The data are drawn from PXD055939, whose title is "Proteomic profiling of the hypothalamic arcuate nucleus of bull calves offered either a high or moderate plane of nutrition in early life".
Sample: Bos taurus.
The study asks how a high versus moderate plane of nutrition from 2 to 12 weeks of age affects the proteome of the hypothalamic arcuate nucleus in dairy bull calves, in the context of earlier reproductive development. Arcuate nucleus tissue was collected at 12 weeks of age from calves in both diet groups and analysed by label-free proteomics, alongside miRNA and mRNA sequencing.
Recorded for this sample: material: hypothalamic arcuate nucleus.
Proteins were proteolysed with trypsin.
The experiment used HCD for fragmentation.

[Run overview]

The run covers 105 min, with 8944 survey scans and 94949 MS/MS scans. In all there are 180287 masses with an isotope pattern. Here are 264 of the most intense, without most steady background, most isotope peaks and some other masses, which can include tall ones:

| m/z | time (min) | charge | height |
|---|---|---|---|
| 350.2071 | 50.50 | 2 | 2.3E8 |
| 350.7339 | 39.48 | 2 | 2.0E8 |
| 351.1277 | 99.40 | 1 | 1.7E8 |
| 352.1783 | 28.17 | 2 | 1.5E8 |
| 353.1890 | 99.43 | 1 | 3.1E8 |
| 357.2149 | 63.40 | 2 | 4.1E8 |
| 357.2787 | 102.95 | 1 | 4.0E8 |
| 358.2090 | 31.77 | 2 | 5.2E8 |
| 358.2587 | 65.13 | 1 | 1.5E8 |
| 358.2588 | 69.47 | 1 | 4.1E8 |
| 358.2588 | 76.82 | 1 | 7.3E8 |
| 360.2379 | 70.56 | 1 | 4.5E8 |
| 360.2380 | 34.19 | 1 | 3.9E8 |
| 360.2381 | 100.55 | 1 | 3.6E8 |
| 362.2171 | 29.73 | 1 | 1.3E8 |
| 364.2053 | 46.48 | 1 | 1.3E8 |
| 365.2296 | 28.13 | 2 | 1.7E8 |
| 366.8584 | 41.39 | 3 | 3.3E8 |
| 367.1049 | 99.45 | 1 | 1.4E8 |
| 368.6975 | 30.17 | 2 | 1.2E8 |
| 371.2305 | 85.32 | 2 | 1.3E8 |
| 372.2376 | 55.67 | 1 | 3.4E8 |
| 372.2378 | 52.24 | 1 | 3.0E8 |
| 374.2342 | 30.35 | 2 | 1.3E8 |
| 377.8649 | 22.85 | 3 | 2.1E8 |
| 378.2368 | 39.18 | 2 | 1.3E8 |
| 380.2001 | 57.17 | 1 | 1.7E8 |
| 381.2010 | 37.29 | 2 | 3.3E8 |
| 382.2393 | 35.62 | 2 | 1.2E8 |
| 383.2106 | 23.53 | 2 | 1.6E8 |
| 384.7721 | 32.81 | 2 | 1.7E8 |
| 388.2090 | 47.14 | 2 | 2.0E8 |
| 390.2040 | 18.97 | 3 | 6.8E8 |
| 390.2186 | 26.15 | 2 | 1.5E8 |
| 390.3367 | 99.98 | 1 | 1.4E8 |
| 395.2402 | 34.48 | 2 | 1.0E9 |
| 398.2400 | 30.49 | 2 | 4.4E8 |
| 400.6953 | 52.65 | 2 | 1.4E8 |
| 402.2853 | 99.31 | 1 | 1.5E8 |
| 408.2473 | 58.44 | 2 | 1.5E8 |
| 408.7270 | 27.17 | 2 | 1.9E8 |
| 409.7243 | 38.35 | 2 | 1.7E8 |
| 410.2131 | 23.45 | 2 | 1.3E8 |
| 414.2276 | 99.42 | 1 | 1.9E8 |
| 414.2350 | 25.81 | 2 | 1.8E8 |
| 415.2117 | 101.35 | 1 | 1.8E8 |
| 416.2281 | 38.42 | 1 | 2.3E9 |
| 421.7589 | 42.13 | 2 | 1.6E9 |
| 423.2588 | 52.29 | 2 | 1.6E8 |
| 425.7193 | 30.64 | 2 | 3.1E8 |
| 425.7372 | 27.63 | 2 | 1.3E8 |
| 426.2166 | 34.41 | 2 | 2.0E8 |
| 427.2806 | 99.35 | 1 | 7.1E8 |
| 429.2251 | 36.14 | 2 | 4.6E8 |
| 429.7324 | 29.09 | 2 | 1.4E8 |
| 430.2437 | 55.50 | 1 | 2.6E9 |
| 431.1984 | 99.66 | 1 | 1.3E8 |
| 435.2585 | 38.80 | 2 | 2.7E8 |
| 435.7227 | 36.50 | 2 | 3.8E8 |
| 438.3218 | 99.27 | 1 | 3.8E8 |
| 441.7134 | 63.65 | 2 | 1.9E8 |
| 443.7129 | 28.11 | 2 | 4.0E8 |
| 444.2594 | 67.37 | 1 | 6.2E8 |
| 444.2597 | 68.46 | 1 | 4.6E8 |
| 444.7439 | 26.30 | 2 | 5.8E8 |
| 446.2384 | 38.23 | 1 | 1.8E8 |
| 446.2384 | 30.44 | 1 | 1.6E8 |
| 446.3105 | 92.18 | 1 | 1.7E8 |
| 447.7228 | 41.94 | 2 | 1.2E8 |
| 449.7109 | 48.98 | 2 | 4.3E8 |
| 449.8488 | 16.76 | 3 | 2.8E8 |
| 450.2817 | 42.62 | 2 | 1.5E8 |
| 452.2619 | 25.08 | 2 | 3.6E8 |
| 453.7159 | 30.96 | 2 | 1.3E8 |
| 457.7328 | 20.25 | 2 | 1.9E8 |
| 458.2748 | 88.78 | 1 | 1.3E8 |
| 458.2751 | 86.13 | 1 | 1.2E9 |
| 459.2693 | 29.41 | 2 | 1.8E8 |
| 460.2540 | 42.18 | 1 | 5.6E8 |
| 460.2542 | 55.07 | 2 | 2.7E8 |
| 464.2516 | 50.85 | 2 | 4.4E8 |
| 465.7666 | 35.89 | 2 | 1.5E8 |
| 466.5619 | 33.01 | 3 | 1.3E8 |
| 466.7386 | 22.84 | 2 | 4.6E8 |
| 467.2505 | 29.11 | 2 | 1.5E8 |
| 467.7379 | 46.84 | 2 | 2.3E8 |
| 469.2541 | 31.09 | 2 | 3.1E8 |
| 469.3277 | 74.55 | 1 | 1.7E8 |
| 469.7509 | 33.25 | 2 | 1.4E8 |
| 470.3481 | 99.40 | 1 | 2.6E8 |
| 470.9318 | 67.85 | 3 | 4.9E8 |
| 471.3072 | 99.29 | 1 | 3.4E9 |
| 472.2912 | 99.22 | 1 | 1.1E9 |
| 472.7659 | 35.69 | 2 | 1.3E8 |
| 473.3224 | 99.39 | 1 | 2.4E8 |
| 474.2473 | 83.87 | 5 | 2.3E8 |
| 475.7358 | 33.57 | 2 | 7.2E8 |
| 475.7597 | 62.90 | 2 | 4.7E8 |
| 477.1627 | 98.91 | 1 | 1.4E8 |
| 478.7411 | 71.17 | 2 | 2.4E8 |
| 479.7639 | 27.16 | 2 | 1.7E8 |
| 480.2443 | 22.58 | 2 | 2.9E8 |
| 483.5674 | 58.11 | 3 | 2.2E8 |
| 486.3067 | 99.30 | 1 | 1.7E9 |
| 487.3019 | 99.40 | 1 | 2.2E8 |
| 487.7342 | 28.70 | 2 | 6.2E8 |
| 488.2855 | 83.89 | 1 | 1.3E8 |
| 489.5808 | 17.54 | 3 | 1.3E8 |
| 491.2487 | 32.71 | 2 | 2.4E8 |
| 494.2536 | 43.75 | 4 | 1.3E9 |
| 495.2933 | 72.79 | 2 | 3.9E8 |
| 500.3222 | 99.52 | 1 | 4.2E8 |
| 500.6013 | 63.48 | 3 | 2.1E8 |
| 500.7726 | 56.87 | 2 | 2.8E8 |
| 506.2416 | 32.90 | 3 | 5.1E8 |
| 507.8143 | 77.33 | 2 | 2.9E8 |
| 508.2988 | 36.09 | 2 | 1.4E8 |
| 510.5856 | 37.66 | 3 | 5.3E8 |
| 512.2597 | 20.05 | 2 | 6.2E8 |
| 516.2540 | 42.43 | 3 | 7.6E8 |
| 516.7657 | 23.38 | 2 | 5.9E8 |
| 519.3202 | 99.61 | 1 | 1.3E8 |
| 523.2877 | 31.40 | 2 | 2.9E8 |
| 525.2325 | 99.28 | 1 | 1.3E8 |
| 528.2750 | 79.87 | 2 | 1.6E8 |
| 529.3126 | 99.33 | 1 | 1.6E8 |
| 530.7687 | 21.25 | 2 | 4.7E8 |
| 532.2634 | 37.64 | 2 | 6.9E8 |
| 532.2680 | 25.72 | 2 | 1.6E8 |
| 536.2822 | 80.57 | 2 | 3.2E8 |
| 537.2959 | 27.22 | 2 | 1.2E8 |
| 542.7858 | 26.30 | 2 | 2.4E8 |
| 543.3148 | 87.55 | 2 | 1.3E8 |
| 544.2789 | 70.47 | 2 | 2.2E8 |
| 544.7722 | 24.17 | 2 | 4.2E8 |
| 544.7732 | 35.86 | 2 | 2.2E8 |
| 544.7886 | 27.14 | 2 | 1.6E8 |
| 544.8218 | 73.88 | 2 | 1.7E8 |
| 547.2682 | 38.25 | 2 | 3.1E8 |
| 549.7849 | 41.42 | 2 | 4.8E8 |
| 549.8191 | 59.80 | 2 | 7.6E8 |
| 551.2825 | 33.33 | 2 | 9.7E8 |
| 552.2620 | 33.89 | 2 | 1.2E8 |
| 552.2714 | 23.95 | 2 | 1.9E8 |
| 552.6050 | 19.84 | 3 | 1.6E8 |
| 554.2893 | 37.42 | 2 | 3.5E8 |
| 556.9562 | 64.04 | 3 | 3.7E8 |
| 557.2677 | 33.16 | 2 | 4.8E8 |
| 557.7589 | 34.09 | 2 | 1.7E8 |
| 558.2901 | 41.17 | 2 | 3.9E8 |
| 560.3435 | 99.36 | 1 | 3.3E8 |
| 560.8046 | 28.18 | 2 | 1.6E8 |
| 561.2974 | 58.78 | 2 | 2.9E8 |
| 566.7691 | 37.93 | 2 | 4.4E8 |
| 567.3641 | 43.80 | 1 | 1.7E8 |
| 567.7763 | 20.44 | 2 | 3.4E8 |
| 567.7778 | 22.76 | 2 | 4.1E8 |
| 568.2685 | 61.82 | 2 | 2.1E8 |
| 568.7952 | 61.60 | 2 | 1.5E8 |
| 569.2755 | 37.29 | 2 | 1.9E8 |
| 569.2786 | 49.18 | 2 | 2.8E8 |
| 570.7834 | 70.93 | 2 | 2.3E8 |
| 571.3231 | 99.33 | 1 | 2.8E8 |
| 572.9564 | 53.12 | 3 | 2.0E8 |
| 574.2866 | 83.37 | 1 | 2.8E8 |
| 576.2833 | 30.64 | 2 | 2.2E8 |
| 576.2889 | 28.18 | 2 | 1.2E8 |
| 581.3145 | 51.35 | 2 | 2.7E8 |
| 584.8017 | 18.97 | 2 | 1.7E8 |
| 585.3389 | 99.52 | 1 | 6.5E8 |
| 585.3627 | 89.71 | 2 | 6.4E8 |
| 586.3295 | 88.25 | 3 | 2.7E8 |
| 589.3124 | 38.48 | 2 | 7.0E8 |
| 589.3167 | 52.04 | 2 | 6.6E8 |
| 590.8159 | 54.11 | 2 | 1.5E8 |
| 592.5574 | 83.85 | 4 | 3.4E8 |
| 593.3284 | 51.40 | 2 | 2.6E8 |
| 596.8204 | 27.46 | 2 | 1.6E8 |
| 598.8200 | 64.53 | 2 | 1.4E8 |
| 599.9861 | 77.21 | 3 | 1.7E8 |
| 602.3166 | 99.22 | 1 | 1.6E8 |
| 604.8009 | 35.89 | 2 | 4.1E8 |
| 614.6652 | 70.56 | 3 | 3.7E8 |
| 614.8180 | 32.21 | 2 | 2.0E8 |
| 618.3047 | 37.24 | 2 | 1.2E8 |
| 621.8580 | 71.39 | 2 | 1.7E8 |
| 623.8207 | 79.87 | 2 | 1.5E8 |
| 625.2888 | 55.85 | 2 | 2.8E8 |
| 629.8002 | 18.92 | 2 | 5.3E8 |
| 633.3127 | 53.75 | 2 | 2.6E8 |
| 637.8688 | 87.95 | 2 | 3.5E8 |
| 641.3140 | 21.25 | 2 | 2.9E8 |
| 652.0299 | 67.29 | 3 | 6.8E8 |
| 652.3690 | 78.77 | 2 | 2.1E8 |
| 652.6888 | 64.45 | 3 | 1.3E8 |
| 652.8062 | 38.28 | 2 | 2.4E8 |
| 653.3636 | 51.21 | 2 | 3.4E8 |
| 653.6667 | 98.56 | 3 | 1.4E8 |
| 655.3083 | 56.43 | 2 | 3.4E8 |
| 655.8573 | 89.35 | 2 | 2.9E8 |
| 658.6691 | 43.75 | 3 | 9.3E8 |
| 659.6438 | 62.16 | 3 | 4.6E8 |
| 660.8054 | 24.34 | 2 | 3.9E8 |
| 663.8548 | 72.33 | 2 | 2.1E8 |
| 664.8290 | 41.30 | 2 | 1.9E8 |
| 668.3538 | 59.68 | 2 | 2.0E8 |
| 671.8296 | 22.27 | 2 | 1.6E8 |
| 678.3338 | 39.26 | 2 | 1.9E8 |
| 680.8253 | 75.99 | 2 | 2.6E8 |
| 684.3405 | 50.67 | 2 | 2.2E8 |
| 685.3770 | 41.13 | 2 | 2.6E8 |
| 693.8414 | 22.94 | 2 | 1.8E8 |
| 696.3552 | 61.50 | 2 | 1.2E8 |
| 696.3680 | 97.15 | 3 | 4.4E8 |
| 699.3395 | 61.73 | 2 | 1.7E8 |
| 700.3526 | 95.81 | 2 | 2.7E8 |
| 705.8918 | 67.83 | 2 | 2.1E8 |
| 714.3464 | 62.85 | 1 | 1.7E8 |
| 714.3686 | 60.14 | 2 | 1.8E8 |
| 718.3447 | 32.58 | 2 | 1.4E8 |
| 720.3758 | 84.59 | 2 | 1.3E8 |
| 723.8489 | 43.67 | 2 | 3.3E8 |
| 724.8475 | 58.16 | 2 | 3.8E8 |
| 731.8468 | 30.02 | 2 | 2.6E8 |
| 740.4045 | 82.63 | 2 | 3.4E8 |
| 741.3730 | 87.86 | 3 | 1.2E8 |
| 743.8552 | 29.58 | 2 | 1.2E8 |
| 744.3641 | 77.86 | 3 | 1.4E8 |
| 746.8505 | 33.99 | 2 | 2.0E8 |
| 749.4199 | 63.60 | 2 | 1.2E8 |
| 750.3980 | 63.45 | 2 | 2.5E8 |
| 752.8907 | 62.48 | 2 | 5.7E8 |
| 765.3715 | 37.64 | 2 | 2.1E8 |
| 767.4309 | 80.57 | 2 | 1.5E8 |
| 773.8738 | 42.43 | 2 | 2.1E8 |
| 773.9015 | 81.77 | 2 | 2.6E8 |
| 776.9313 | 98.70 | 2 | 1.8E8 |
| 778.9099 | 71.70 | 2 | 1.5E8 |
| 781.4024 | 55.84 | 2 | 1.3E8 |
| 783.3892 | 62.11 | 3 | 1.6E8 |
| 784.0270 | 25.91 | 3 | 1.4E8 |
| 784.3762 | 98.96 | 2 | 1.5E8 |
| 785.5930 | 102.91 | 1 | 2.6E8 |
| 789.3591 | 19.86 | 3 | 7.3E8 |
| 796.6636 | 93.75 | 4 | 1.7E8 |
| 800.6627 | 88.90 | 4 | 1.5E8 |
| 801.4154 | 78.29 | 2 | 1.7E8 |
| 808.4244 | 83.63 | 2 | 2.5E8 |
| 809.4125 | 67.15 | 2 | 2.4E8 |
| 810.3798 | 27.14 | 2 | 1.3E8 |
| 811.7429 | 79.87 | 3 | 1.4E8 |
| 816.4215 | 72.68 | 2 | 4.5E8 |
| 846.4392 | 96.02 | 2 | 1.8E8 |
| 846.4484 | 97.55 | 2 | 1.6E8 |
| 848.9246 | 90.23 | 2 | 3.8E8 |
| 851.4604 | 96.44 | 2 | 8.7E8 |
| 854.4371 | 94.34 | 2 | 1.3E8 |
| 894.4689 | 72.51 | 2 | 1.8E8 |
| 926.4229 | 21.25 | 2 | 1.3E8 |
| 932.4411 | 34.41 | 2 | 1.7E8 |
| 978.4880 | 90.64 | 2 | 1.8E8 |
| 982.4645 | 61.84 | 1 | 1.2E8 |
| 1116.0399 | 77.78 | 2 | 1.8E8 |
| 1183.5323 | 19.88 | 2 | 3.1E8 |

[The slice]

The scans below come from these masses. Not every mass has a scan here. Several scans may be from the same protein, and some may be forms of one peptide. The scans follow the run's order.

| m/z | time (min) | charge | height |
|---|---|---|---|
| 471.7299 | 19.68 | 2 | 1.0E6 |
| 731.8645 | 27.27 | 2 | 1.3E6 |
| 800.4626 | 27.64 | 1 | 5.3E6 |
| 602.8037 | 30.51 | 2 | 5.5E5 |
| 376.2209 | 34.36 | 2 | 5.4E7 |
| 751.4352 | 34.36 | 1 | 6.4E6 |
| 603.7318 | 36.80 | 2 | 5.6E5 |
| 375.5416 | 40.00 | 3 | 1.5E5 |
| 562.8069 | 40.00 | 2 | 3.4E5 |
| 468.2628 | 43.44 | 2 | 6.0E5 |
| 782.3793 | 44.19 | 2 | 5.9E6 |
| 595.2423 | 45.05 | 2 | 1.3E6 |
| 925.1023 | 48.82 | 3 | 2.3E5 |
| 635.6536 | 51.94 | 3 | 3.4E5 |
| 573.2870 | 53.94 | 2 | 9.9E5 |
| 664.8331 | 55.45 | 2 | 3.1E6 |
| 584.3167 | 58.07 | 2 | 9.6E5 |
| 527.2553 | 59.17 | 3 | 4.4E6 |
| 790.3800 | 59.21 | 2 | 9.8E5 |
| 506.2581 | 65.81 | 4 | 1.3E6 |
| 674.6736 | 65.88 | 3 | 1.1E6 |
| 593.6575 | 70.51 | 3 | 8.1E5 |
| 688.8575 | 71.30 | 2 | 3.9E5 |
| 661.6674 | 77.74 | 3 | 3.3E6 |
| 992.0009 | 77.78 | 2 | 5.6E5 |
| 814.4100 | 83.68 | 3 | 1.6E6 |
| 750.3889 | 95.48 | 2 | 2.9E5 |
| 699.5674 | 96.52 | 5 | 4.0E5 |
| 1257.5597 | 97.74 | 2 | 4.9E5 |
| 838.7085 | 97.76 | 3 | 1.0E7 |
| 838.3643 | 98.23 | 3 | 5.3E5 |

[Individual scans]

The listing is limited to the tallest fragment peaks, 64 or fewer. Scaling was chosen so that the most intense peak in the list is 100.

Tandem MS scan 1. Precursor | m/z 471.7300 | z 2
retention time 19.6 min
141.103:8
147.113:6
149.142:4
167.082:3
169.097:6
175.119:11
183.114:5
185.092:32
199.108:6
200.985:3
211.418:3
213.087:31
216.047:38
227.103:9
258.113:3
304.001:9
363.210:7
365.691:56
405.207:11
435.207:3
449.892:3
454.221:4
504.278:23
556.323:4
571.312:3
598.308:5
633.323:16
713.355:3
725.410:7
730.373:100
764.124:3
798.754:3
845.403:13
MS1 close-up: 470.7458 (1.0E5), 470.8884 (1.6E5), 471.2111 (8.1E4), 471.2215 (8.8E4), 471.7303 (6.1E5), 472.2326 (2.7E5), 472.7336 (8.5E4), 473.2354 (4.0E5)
Plausible peptides:
  PDPEVTER (99%)
Protein: Hemopexin (HPX, Q3SZV7)
Peak annotations:
y1 175.119
y3 405.207
y4 504.278
y5 633.323
y6 730.373
y6^2+ 365.691
y7 845.403
b2 213.087
y6-17 713.355
a2 185.092
int(PE-28) 199.108
int(PE) 227.103

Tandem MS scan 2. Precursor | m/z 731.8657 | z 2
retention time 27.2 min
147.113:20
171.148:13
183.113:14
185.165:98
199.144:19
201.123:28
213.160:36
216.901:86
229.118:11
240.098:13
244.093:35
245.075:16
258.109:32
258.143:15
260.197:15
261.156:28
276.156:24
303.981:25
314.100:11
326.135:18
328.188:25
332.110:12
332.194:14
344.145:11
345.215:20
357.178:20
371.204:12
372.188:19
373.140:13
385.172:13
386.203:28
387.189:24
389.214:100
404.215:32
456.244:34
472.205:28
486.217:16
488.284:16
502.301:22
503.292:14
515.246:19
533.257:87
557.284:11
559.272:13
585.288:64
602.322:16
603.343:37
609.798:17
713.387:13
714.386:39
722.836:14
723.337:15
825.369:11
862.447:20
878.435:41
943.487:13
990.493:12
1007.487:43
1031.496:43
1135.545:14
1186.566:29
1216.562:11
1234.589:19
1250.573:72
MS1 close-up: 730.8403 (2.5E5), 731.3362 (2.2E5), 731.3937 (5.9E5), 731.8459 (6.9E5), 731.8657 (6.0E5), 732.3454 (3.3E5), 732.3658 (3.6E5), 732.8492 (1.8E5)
Plausible peptides:
  VIDQEM[Oxidation]QTIGGQK (99%)
Protein: Probable proline--tRNA ligase, mitochondrial (PARS2, A0AAA9T877)
Peak annotations:
y1 147.113
y3 332.194
y4 389.214
y5 502.301
y6 603.343
y8 878.435
y9 1007.487
y10 1135.545
y11 1250.573
b2 213.160
b3 328.188
b4 456.244
b5 585.288
y2-17 258.143
y4-18 371.204
y4-17 372.188
y7-18 713.387
y7-17 714.386
y9-64 943.487
y10-18^2+ 559.272
y11-64 1186.566
a2 185.165
int(ID-28) 201.123
int(ID) 229.118
int(QE-18) 240.098
int(DQ) 244.093
int(QE) 258.109
int(IDQ) 357.178
int(IDQE) 486.217

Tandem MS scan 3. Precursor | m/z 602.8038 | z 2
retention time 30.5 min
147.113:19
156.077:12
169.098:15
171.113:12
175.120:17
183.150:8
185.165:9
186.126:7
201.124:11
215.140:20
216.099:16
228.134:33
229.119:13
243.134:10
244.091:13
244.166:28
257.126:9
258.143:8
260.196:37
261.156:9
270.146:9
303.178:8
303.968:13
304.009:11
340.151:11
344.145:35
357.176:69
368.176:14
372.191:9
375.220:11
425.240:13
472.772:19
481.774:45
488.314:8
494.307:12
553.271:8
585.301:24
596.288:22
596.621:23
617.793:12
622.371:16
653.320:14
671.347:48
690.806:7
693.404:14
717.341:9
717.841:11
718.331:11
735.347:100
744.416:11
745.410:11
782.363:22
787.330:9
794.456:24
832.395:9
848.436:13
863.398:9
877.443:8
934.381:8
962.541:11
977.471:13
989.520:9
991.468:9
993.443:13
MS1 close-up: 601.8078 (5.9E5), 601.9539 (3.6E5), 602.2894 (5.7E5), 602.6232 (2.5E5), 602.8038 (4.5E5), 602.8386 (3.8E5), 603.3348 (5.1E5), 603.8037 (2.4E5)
Plausible peptides:
  INELPSTM[Oxidation]QR (99%)
Protein: Protein numb homolog (NUMB, E1B8G1)
Peak annotations:
y1 175.120
y2 303.178
y6 735.347
y6^2+ 368.176
y7 848.436
y8 977.471
b2 228.134
b3 357.176
y6-64 671.347
y6-18 717.341
b3-17 340.151

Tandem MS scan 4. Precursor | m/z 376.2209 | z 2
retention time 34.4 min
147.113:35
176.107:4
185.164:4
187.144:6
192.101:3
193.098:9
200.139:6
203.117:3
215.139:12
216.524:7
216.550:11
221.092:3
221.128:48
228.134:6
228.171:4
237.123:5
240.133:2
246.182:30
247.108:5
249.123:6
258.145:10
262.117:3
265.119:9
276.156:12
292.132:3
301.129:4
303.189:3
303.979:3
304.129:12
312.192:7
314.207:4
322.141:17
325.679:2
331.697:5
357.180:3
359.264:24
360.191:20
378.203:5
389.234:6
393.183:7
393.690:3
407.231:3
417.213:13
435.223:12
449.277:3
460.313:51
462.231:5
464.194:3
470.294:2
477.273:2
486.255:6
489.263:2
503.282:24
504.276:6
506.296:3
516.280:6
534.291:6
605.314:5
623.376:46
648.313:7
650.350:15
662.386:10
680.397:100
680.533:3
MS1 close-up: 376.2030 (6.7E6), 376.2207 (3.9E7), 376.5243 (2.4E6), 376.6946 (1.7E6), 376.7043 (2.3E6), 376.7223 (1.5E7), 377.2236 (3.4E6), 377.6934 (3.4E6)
Plausible peptides:
  AGYTLVK (95%)
Protein: Hemopexin (HPX, Q3SZV7)
Peak annotations:
y1 147.113
y2 246.182
y3 359.264
y4 460.313
y5 623.376
y5^2+ 312.192
y6 680.397
b3 292.132
y2-18 228.171
y5-18^2+ 303.189
y6-18 662.386
y6-18^2+ 331.697
int(TL-28) 187.144
int(GY-28) 193.098
int(TL) 215.139
int(GY) 221.092
int(YT-28) 237.123
int(YT-18) 247.108
int(YT) 265.119
int(GYT-18) 304.129
int(TLV) 314.207
int(GYT) 322.141
int(YTL-18) 360.191
int(YTL) 378.203
int(GYTL) 435.223
int(YTLV) 477.273

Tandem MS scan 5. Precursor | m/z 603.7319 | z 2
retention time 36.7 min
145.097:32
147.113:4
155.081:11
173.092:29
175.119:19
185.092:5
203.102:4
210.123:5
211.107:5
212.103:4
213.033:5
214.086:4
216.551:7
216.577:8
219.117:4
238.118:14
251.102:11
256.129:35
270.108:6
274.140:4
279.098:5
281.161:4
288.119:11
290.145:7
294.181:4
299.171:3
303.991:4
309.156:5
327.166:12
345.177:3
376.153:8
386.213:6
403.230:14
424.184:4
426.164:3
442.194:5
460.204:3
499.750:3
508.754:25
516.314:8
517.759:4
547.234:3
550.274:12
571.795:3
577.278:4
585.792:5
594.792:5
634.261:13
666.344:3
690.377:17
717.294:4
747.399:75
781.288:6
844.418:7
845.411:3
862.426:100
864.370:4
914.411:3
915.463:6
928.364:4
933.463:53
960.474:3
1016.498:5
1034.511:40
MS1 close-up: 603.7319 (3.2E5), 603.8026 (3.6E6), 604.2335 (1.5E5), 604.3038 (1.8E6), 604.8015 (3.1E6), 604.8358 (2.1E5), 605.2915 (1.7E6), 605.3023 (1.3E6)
Plausible peptides:
  DYFM[Oxidation]SC[Carbamidomethyl]PN[Deamidated]R (80%)
  something else (20%)
Protein: Hemopexin (HPX, Q3SZV7), if the peptide is right
Peak annotations:
y1 175.119
y2 290.145
y4 547.234
y5 634.261
y6 781.288
y7 928.364
b2 279.098
b3 426.164
y6-64 717.294
y7-64 864.370
a2 251.102

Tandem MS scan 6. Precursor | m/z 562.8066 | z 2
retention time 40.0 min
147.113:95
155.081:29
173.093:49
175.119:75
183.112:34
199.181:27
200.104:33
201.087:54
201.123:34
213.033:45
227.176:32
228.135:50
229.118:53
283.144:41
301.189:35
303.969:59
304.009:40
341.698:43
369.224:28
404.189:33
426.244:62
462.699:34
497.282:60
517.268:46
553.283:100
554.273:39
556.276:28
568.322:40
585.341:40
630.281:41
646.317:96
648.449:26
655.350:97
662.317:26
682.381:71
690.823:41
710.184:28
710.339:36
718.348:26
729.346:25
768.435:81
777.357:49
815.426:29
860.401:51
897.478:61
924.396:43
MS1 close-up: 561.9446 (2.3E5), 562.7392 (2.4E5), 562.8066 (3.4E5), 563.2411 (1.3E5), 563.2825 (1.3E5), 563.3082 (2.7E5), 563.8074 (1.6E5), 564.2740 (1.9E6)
Plausible peptides:
  GAVELSAAGPPR (99%)
Protein: Junctional cadherin 5-associated protein (JCAD, A2VE02)
Peak annotations:
y1 175.119
y3 369.224
y4 426.244
y5 497.282
y6 568.322
y7 655.350
y8 768.435
y9 897.478
b3 228.135
int(AAG) 200.104
Likely co-fragmented peptide: AEM[Oxidation]MELNDR, charge 2, m/z 562.74; its peaks: b2 201.087, y3 404.189, y4 517.268, y5 646.317, y6 777.357, y7 924.396

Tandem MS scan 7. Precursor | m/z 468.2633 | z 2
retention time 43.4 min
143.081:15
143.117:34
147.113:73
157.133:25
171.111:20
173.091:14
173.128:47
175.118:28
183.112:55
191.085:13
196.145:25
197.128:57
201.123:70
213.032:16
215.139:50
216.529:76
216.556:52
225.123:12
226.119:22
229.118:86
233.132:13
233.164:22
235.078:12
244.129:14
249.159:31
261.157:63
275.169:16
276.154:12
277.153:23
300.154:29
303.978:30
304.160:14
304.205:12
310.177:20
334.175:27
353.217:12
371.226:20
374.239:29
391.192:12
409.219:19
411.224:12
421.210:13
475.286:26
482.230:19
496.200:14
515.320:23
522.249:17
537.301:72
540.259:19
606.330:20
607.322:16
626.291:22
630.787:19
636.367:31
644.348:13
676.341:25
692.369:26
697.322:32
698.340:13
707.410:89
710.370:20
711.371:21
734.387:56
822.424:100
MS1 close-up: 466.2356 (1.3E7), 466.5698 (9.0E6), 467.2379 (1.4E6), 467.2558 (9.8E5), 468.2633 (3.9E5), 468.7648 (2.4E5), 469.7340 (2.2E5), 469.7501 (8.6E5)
Plausible peptides:
  LDAVYLNK (99%)
Protein: Thyrotropin receptor (TSHR, Q27987)
Peak annotations:
y1 147.113
y2 261.157
y3 374.239
y4 537.301
y5 636.367
y6 707.410
y7 822.424
b2 229.118
b3 300.154
y2-17 244.129
y5-17^2+ 310.177
a2 201.123
int(AVY) 334.175

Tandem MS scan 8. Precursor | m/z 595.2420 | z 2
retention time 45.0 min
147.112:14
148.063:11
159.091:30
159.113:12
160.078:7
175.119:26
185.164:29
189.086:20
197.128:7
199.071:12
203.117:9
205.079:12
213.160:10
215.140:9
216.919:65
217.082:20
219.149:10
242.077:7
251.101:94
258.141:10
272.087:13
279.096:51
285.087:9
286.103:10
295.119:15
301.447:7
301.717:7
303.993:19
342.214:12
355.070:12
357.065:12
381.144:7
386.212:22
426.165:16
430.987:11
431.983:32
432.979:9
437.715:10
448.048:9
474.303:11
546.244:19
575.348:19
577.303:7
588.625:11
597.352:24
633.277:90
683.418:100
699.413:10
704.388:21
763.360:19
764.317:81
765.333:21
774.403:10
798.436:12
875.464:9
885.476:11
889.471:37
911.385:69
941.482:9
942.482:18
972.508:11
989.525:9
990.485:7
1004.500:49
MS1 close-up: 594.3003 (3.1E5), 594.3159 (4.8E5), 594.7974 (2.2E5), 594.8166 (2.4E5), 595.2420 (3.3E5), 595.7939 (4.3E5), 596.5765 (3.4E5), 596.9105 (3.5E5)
Plausible peptides:
  DYFMSC[Carbamidomethyl]PNR (99%)
Protein: Hemopexin (HPX, Q3SZV7)
Peak annotations:
y1 175.119
y3 386.212
y4 546.244
y5 633.277
y6 764.317
y7 911.385
b2 279.096
b3 426.165
a2 251.101

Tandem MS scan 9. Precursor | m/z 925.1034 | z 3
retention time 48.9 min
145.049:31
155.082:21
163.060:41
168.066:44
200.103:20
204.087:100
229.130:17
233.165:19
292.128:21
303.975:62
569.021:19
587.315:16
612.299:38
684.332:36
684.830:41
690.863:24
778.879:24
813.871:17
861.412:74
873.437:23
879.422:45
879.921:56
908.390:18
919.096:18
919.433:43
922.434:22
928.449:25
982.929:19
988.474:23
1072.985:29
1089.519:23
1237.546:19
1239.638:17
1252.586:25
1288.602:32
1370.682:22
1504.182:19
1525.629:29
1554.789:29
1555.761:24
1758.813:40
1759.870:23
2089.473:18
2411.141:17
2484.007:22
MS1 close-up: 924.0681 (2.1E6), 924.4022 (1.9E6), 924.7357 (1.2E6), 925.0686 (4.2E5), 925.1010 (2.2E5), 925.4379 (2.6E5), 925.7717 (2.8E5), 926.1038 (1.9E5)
Plausible peptides:
  QATTNIYQVQTGSEYTDTSNHSSLK (90%)
Protein: GIT ArfGAP 2 (GIT2, E1BI41)
Peak annotations:
y8 873.437
y9 988.474
y10 1089.519
y11 1252.586
y15^2+ 813.871
y19^2+ 1072.985
b2 200.103
y18-17^2+ 982.929
b6-17 612.299
b12-17 1288.602
p-18^3+ 919.096
p-17^3+ 919.433

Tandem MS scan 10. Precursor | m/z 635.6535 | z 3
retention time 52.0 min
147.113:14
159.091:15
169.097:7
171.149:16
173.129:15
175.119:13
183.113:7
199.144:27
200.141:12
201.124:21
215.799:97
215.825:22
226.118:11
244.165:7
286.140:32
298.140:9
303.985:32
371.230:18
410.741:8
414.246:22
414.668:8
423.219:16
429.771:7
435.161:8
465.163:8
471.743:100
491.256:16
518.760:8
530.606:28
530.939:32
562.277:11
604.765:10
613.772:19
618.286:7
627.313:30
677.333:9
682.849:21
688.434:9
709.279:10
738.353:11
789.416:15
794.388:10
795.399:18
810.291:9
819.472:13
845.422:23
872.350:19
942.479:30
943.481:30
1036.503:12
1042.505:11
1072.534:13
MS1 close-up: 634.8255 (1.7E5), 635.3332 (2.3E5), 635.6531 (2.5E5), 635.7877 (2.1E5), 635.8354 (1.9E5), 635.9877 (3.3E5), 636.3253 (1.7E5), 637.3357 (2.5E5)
Plausible peptides:
  LSDPQGALSLEADGHPAAR (90%)
Protein: Junctional cadherin 5-associated protein (JCAD, A2VE02)
Peak annotations:
y1 175.119
y4 414.246
y8 794.388
y10^2+ 518.760
y11^2+ 562.277
y14^2+ 682.849
y16^2+ 795.399
y16^3+ 530.606
b2 201.124
b2-18 183.113
b3-18 298.140
a2 173.129
y16^3+ isotope 530.939

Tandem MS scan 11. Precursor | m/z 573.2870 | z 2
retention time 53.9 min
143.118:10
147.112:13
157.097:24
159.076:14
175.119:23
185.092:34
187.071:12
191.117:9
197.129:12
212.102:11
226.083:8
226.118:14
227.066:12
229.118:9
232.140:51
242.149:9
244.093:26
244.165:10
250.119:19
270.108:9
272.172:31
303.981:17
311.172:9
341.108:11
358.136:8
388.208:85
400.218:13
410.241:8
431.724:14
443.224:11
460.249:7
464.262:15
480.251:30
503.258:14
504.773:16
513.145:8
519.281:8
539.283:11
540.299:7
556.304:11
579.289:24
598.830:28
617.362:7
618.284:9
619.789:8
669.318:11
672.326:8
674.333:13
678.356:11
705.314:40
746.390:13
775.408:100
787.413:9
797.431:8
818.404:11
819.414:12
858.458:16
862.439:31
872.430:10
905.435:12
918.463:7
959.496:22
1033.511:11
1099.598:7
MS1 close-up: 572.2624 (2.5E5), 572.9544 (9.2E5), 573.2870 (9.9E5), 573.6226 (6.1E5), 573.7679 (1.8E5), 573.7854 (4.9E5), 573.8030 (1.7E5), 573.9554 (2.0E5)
Plausible peptides:
  DAPSPVDAAFR (90%)
Protein: Hemopexin (HPX, Q3SZV7)
Peak annotations:
y1 175.119
y4 464.262
y5 579.289
y6 678.356
y7 775.408
y7^2+ 388.208
y8 862.439
y8^2+ 431.724
y9 959.496
y9^2+ 480.251
b2 187.071
a2 159.076

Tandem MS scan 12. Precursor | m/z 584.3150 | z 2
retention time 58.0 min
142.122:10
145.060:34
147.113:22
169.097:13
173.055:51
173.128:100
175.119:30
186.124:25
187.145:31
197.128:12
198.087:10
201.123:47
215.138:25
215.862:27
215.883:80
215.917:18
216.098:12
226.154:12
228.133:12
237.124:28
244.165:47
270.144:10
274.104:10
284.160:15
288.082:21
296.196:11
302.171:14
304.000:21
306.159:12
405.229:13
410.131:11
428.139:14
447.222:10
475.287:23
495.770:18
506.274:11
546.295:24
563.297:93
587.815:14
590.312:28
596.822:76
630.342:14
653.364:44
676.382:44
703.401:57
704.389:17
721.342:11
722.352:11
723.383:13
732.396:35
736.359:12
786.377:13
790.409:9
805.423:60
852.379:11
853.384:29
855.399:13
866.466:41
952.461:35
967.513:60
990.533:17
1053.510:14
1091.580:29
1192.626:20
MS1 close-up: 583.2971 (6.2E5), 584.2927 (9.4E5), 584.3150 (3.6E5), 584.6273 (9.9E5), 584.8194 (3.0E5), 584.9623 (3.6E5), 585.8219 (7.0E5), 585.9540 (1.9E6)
Plausible peptides:
  SLTYIDSGALK (99%)
Protein: Thyrotropin receptor (TSHR, Q27987)
Peak annotations:
y1 147.113
y5 475.287
y6 590.312
y7 703.401
y8 866.466
y9 967.513
b2 201.123
b3 302.171
b3-18 284.160
b4-18 447.222
a2 173.128
int(SGA-18) 198.087
int(SGA) 216.098

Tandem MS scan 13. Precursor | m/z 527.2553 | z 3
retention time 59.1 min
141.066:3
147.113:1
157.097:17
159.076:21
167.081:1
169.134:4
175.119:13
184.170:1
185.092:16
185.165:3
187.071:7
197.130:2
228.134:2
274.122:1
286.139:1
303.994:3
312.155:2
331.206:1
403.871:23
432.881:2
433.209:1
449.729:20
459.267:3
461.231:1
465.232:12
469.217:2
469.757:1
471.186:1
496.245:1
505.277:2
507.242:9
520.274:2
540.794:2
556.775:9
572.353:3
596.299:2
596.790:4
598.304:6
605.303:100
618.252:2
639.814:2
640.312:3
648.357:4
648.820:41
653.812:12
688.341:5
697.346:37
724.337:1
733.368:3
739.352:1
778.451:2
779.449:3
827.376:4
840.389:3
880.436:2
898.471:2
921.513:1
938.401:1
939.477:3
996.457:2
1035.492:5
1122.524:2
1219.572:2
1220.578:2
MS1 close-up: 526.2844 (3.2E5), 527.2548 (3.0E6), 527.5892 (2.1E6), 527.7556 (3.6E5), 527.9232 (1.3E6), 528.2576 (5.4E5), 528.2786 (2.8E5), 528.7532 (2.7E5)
Against scan 11, the neutral mass is about 434.18 Da heavier. Recurring here: that scan's b2 and y1. Shifted by that mass, divided by the ion's charge: scan 11's y7^2+ to 605.303 (y10^2+ here), y8^2+ to 648.820 (y11^2+ here), y9^2+ to 697.346 (y12^2+ here).
Plausible peptides:
  DAPSPVDAAFRYDR (99%)
Protein: Hemopexin (HPX, Q3SZV7)
Peak annotations:
y1 175.119
y7^2+ 449.729
y8^2+ 507.242
y9^2+ 556.775
y10^2+ 605.303
y11^2+ 648.820
y11^3+ 432.881
y12^2+ 697.346
y12^3+ 465.232
b2 187.071
y5-17 739.352
y7-18 880.436
y8-17 996.457
y10-18^2+ 596.299
y10-17^2+ 596.790
y11-18^2+ 639.814
y11-17^2+ 640.312
y12-18^2+ 688.341
a2 159.076
int(PS-28) 157.097
int(PS-18) 167.081
int(PV-28) 169.134
int(PS) 185.092
int(PV) 197.130
int(VDA) 286.139
int(PVD) 312.155

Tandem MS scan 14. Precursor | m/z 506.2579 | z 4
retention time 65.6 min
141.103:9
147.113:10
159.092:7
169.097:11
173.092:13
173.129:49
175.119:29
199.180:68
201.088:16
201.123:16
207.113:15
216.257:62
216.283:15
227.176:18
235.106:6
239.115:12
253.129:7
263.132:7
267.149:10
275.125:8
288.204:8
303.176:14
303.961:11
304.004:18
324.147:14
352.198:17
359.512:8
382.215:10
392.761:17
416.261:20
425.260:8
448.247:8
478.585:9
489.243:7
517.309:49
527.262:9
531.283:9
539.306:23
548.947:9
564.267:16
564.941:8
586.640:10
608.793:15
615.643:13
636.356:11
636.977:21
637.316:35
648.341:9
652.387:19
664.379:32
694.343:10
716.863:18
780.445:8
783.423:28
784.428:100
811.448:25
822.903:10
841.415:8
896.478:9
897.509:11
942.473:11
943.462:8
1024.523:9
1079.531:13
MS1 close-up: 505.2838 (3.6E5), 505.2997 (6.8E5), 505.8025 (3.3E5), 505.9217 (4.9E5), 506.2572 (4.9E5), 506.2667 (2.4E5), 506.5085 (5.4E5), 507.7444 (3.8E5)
Plausible peptides:
  ISIEM[Oxidation]HGTLEDQLNHLR (99%)
Protein: Alpha-actinin-1 (ACTN1, Q3B7N2)
Peak annotations:
y1 175.119
y2 288.204
y3 425.260
y4 539.306
y5 652.387
y6 780.445
y7^2+ 448.247
y8 1024.523
y11^2+ 648.341
y12^2+ 716.863
y13^3+ 527.262
y16^3+ 636.977
b2 201.123
b10^2+ 564.267
y6-17^2+ 382.215
a2 173.129
y16^3+ isotope 637.316
Likely co-fragmented peptide: EAFFTIQR, charge 2, m/z 506.27; its peaks: b2 201.088, y2 303.176, y3 416.261, y4 517.309, y5 664.379, y6 811.448

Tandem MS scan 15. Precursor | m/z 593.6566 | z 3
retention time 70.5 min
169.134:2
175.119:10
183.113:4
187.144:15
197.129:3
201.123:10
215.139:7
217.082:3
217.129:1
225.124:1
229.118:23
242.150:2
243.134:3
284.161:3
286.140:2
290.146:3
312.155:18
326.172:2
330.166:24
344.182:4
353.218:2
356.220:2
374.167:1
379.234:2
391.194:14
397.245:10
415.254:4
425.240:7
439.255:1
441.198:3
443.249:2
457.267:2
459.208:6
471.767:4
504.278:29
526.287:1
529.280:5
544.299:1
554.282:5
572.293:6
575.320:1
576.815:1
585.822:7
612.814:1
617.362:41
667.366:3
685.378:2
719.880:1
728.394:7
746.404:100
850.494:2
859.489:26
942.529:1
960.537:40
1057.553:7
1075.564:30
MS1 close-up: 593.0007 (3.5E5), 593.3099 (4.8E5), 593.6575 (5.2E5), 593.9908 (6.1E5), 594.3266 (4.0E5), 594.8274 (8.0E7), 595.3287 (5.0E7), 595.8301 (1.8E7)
Plausible peptides:
  LQVTLVDC[Carbamidomethyl]PGHASLIR (90%)
Protein: Selenocysteine-specific elongation factor (EEFSEC, A3KN48)
Peak annotations:
y1 175.119
y8 850.494
y11^2+ 612.814
y13^2+ 719.880
b2 242.150
b2-17 225.124
b4-17 425.240

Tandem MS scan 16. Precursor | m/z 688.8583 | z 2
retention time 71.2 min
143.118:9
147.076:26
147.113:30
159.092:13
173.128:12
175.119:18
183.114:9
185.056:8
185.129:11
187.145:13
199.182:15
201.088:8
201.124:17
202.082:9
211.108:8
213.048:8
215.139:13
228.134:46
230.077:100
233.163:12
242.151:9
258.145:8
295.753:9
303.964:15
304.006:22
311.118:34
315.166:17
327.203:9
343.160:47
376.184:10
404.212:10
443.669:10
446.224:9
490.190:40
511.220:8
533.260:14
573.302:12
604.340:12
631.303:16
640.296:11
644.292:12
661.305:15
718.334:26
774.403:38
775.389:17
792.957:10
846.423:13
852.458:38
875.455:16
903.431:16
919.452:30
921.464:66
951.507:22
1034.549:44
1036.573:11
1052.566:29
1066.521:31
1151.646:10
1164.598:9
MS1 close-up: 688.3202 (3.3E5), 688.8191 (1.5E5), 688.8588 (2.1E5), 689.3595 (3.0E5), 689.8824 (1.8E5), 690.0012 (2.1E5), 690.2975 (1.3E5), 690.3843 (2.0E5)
Plausible peptides:
  DNILFLQEQEK (99%)
Protein: Ubiquitin specific peptidase 35 (USP35, A0AAA9SJC0)
Peak annotations:
y1 147.113
y3 404.212
y4 533.260
y6 774.403
y7 921.464
y8 1034.549
b2 230.077
b3 343.160
y2-18 258.145
y5-17 644.292
b2-17 213.048
a2 202.082
a3 315.166

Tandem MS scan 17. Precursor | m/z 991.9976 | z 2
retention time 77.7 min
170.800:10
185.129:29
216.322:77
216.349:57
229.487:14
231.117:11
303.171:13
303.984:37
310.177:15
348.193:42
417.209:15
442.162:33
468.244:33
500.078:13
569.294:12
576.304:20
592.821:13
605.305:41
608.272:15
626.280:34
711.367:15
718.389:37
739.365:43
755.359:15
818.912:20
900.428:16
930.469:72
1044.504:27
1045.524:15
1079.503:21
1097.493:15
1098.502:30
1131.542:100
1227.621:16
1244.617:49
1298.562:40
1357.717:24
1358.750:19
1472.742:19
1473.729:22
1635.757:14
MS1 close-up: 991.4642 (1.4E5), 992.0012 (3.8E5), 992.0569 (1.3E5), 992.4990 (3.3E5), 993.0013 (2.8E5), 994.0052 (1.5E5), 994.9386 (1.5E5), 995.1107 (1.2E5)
Plausible peptides:
  ALYYDLISNPDIHGTYK (99%)
Protein: Pigment epithelium-derived factor (SERPINF1, Q95121)
Peak annotations:
y2 310.177
y4 468.244
y5 605.305
y6 718.389
y8 930.469
y9 1044.504
y10 1131.542
y11 1244.617
y12 1357.717
y13 1472.742
b2 185.129
b3 348.193
b5 626.280
b6 739.365
b5-18 608.272
a6 711.367
int(YYD) 442.162

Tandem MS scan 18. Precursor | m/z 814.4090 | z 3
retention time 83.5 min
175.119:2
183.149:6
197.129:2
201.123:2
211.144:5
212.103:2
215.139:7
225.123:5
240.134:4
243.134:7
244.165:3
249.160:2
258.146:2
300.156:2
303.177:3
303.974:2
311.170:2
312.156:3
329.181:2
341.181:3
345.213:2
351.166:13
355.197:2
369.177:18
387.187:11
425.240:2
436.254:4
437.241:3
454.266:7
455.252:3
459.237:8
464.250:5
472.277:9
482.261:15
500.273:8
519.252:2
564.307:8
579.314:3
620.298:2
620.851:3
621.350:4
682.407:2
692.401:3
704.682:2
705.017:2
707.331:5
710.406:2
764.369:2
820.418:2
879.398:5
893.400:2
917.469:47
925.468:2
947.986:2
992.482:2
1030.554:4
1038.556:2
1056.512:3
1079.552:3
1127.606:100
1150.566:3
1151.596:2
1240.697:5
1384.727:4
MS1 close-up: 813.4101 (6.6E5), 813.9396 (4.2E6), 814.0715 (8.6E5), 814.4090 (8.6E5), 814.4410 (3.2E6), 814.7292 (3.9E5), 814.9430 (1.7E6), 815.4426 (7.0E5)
Plausible peptides:
  QSLPNVQDDYELLENSHLTPK as its M+1 isotope (75%)
  something else (25%)
Protein: Thyrotropin receptor (TSHR, Q27987), if the peptide is right
Peak annotations:
y2 244.165
y3 345.213
y8 925.468
y9 1038.556
y18^2+ 1056.512
y18^3+ 704.682
b3 329.181
b3-18 311.170
b3-17 312.156
y18^3+ isotope 705.017

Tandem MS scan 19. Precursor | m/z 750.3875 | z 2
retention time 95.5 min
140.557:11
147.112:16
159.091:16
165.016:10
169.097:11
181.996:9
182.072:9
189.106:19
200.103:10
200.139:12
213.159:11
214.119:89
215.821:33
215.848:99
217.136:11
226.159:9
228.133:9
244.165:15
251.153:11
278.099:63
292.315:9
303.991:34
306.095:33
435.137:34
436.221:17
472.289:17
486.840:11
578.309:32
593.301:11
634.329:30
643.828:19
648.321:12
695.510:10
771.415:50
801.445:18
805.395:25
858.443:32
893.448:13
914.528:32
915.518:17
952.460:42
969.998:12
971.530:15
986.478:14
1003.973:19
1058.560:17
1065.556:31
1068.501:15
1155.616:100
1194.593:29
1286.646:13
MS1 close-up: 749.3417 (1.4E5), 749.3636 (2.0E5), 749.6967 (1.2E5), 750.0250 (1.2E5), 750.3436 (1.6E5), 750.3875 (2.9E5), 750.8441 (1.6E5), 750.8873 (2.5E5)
Plausible peptides:
  VNMPSLSPAELWR (99%)
Protein: Probable proline--tRNA ligase, mitochondrial (PARS2, A0AAA9T877)
Peak annotations:
y6 771.415
y7 858.443
y8 971.530
y9 1058.560
y10 1155.616
y10^2+ 578.309
y11 1286.646
y11^2+ 643.828
b2 214.119
imm. W 159.091

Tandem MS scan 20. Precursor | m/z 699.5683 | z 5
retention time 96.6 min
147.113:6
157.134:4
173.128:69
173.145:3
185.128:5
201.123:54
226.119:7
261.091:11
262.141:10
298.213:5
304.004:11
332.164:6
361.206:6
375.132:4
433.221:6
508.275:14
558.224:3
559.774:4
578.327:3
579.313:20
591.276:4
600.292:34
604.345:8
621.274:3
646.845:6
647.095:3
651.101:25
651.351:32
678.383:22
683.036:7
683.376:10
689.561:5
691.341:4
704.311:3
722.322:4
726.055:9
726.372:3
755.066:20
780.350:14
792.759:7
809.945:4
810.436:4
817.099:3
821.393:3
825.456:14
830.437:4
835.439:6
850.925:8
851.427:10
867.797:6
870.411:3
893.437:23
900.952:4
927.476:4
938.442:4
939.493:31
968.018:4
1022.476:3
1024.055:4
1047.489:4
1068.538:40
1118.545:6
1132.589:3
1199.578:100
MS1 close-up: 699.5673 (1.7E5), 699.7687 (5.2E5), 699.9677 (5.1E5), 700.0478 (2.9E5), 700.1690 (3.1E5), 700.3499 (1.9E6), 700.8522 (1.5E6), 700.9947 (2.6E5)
Plausible peptides: not identified
A peptide near this m/z would explain some peaks: TVMENFVAFVDK, charge 2, m/z 700.35; its peaks: y1 147.113, b2 201.123, y2 262.141, b3 332.164, y3 361.206, y4 508.275, y5 579.313, y6 678.383, b6 722.322, y8 939.493, y9 1068.538, y10 1199.578

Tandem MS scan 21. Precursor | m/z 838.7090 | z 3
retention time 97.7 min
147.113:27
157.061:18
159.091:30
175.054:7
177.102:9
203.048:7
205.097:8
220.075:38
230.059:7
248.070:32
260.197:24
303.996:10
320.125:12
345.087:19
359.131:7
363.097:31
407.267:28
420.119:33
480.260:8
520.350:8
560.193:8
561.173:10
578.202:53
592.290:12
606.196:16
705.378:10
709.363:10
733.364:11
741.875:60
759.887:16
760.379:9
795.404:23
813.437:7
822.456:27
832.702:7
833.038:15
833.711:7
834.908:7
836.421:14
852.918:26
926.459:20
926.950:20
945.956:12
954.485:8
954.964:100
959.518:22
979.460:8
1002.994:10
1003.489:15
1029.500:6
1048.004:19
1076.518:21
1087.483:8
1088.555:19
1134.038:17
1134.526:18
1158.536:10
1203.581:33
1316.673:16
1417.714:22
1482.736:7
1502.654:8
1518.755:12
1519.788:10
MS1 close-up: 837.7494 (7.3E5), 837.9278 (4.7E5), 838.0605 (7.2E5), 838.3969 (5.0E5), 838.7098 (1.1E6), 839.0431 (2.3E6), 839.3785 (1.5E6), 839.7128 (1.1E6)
Plausible peptides:
  C[Carbamidomethyl]SDGWGFDATTLDEHGNMLFLK (99%)
Protein: Hemopexin (HPX, Q3SZV7)
Peak annotations:
y1 147.113
y2 260.197
y3 407.267
y4 520.350
y7 822.456
y8 959.518
y8^2+ 480.260
y9 1088.555
y10 1203.581
y11 1316.673
y12 1417.714
y12^2+ 709.363
y13 1518.755
y13^2+ 759.887
y14^2+ 795.404
y15^2+ 852.918
y16^2+ 926.459
y17^2+ 954.964
y18^2+ 1048.004
y19^2+ 1076.518
y20^2+ 1134.038
b2 248.070
b3 363.097
b4 420.119
b5 606.196
y17-18^2+ 945.956
b2-18 230.059
b3-18 345.087
a2 220.075
a5 578.202
p-18^3+ 832.702
p-17^3+ 833.038
int(GF-28) 177.102
int(GF) 205.097
int(GFD) 320.125
imm. W 159.091

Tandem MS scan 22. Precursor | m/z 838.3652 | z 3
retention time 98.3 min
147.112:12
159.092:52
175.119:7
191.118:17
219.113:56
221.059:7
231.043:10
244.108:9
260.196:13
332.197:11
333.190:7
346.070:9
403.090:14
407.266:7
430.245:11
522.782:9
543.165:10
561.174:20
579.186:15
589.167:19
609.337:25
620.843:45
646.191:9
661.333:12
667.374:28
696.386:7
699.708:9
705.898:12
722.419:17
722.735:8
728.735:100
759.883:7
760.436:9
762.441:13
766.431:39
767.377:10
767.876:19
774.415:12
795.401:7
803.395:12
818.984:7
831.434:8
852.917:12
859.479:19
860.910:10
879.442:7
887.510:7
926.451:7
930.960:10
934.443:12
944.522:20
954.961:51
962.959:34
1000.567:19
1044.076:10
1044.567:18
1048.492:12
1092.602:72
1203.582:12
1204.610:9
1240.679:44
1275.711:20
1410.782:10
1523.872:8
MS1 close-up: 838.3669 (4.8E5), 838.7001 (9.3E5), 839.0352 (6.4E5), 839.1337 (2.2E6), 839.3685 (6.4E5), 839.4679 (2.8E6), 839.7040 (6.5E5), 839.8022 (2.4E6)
Compared with scan 21, this peptide measures about 1.03 Da lighter. Shared peaks include scan 21's y1, y2 and y3.
Plausible peptides:
  C[Pyro-carbamidomethyl]SDGWGFDATTLDEHGNM[Oxidation]LFLK (75%)
  something else (25%)
Protein: Hemopexin (HPX, Q3SZV7), if the peptide is right
Peak annotations:
y1 147.112
y2 260.196
y3 407.266
y5 667.374
y13^2+ 767.876
y14^2+ 803.395
y15^2+ 860.910
y16^2+ 934.443
y17^2+ 962.959
b2 231.043
b3 346.070
b4 403.090
b5 589.167
b6 646.191
y17-64^2+ 930.960
a5 561.174
imm. W 159.092

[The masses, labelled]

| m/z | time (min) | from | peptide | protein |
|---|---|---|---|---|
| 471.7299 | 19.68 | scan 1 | PDPEVTER | HPX |
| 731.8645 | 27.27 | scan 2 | VIDQEM[Oxidation]QTIGGQK | PARS2 |
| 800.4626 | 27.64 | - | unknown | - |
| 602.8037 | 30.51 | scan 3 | INELPSTM[Oxidation]QR | NUMB |
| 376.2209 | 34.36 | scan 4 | AGYTLVK | HPX |
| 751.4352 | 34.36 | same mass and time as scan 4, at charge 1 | AGYTLVK | HPX |
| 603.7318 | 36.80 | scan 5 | DYFM[Oxidation]SC[Carbamidomethyl]PN[Deamidated]R (uncertain) | HPX, if the peptide is right |
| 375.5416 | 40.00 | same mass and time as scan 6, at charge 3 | GAVELSAAGPPR | JCAD |
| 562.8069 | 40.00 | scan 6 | GAVELSAAGPPR | JCAD |
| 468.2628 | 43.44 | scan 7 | LDAVYLNK | TSHR |
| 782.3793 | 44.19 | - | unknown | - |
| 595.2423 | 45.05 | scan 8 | DYFMSC[Carbamidomethyl]PNR | HPX |
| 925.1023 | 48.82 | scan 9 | QATTNIYQVQTGSEYTDTSNHSSLK | GIT2 |
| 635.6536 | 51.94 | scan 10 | LSDPQGALSLEADGHPAAR | JCAD |
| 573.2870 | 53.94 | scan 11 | DAPSPVDAAFR | HPX |
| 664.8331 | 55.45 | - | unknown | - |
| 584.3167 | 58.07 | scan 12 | SLTYIDSGALK | TSHR |
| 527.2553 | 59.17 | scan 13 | DAPSPVDAAFRYDR | HPX |
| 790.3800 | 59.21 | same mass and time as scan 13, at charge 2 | DAPSPVDAAFRYDR | HPX |
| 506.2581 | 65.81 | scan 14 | ISIEM[Oxidation]HGTLEDQLNHLR | ACTN1 |
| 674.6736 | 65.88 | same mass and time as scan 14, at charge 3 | ISIEM[Oxidation]HGTLEDQLNHLR | ACTN1 |
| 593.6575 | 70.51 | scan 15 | LQVTLVDC[Carbamidomethyl]PGHASLIR | EEFSEC |
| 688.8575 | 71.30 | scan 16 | DNILFLQEQEK | USP35 |
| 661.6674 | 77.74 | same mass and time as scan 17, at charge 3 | ALYYDLISNPDIHGTYK | SERPINF1 |
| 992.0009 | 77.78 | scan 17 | ALYYDLISNPDIHGTYK | SERPINF1 |
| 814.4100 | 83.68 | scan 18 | QSLPNVQDDYELLENSHLTPK as its M+1 isotope (uncertain) | TSHR, if the peptide is right |
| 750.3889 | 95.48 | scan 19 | VNMPSLSPAELWR | PARS2 |
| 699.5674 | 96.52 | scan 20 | unknown | - |
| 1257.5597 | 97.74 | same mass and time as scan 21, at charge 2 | C[Carbamidomethyl]SDGWGFDATTLDEHGNMLFLK | HPX |
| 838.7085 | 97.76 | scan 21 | C[Carbamidomethyl]SDGWGFDATTLDEHGNMLFLK | HPX |
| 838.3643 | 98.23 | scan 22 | C[Pyro-carbamidomethyl]SDGWGFDATTLDEHGNM[Oxidation]LFLK (uncertain) | HPX, if the peptide is right |

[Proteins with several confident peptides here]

- Scans 1, 4, 8, 11, 13 and 21: 6 peptides of Hemopexin (HPX, Q3SZV7). These scans cover residues 44-73, 94-107, 227-235 and 326-332 of its 459 residues. Scans 5 and 22 may belong here too.
- Scans 2 and 19: 2 peptides of Probable proline--tRNA ligase, mitochondrial (PARS2, A0AAA9T877). These scans cover residues 104-129 of its 475 residues.
- Scans 6 and 10: 2 peptides of Junctional cadherin 5-associated protein (JCAD, A2VE02). These scans cover residues 970-981 and 1265-1283 of its 1305 residues.
- Scans 7 and 12: 2 peptides of Thyrotropin receptor (TSHR, Q27987). These scans cover residues 113-123 and 202-209 of its 763 residues. Scan 18 may belong here too.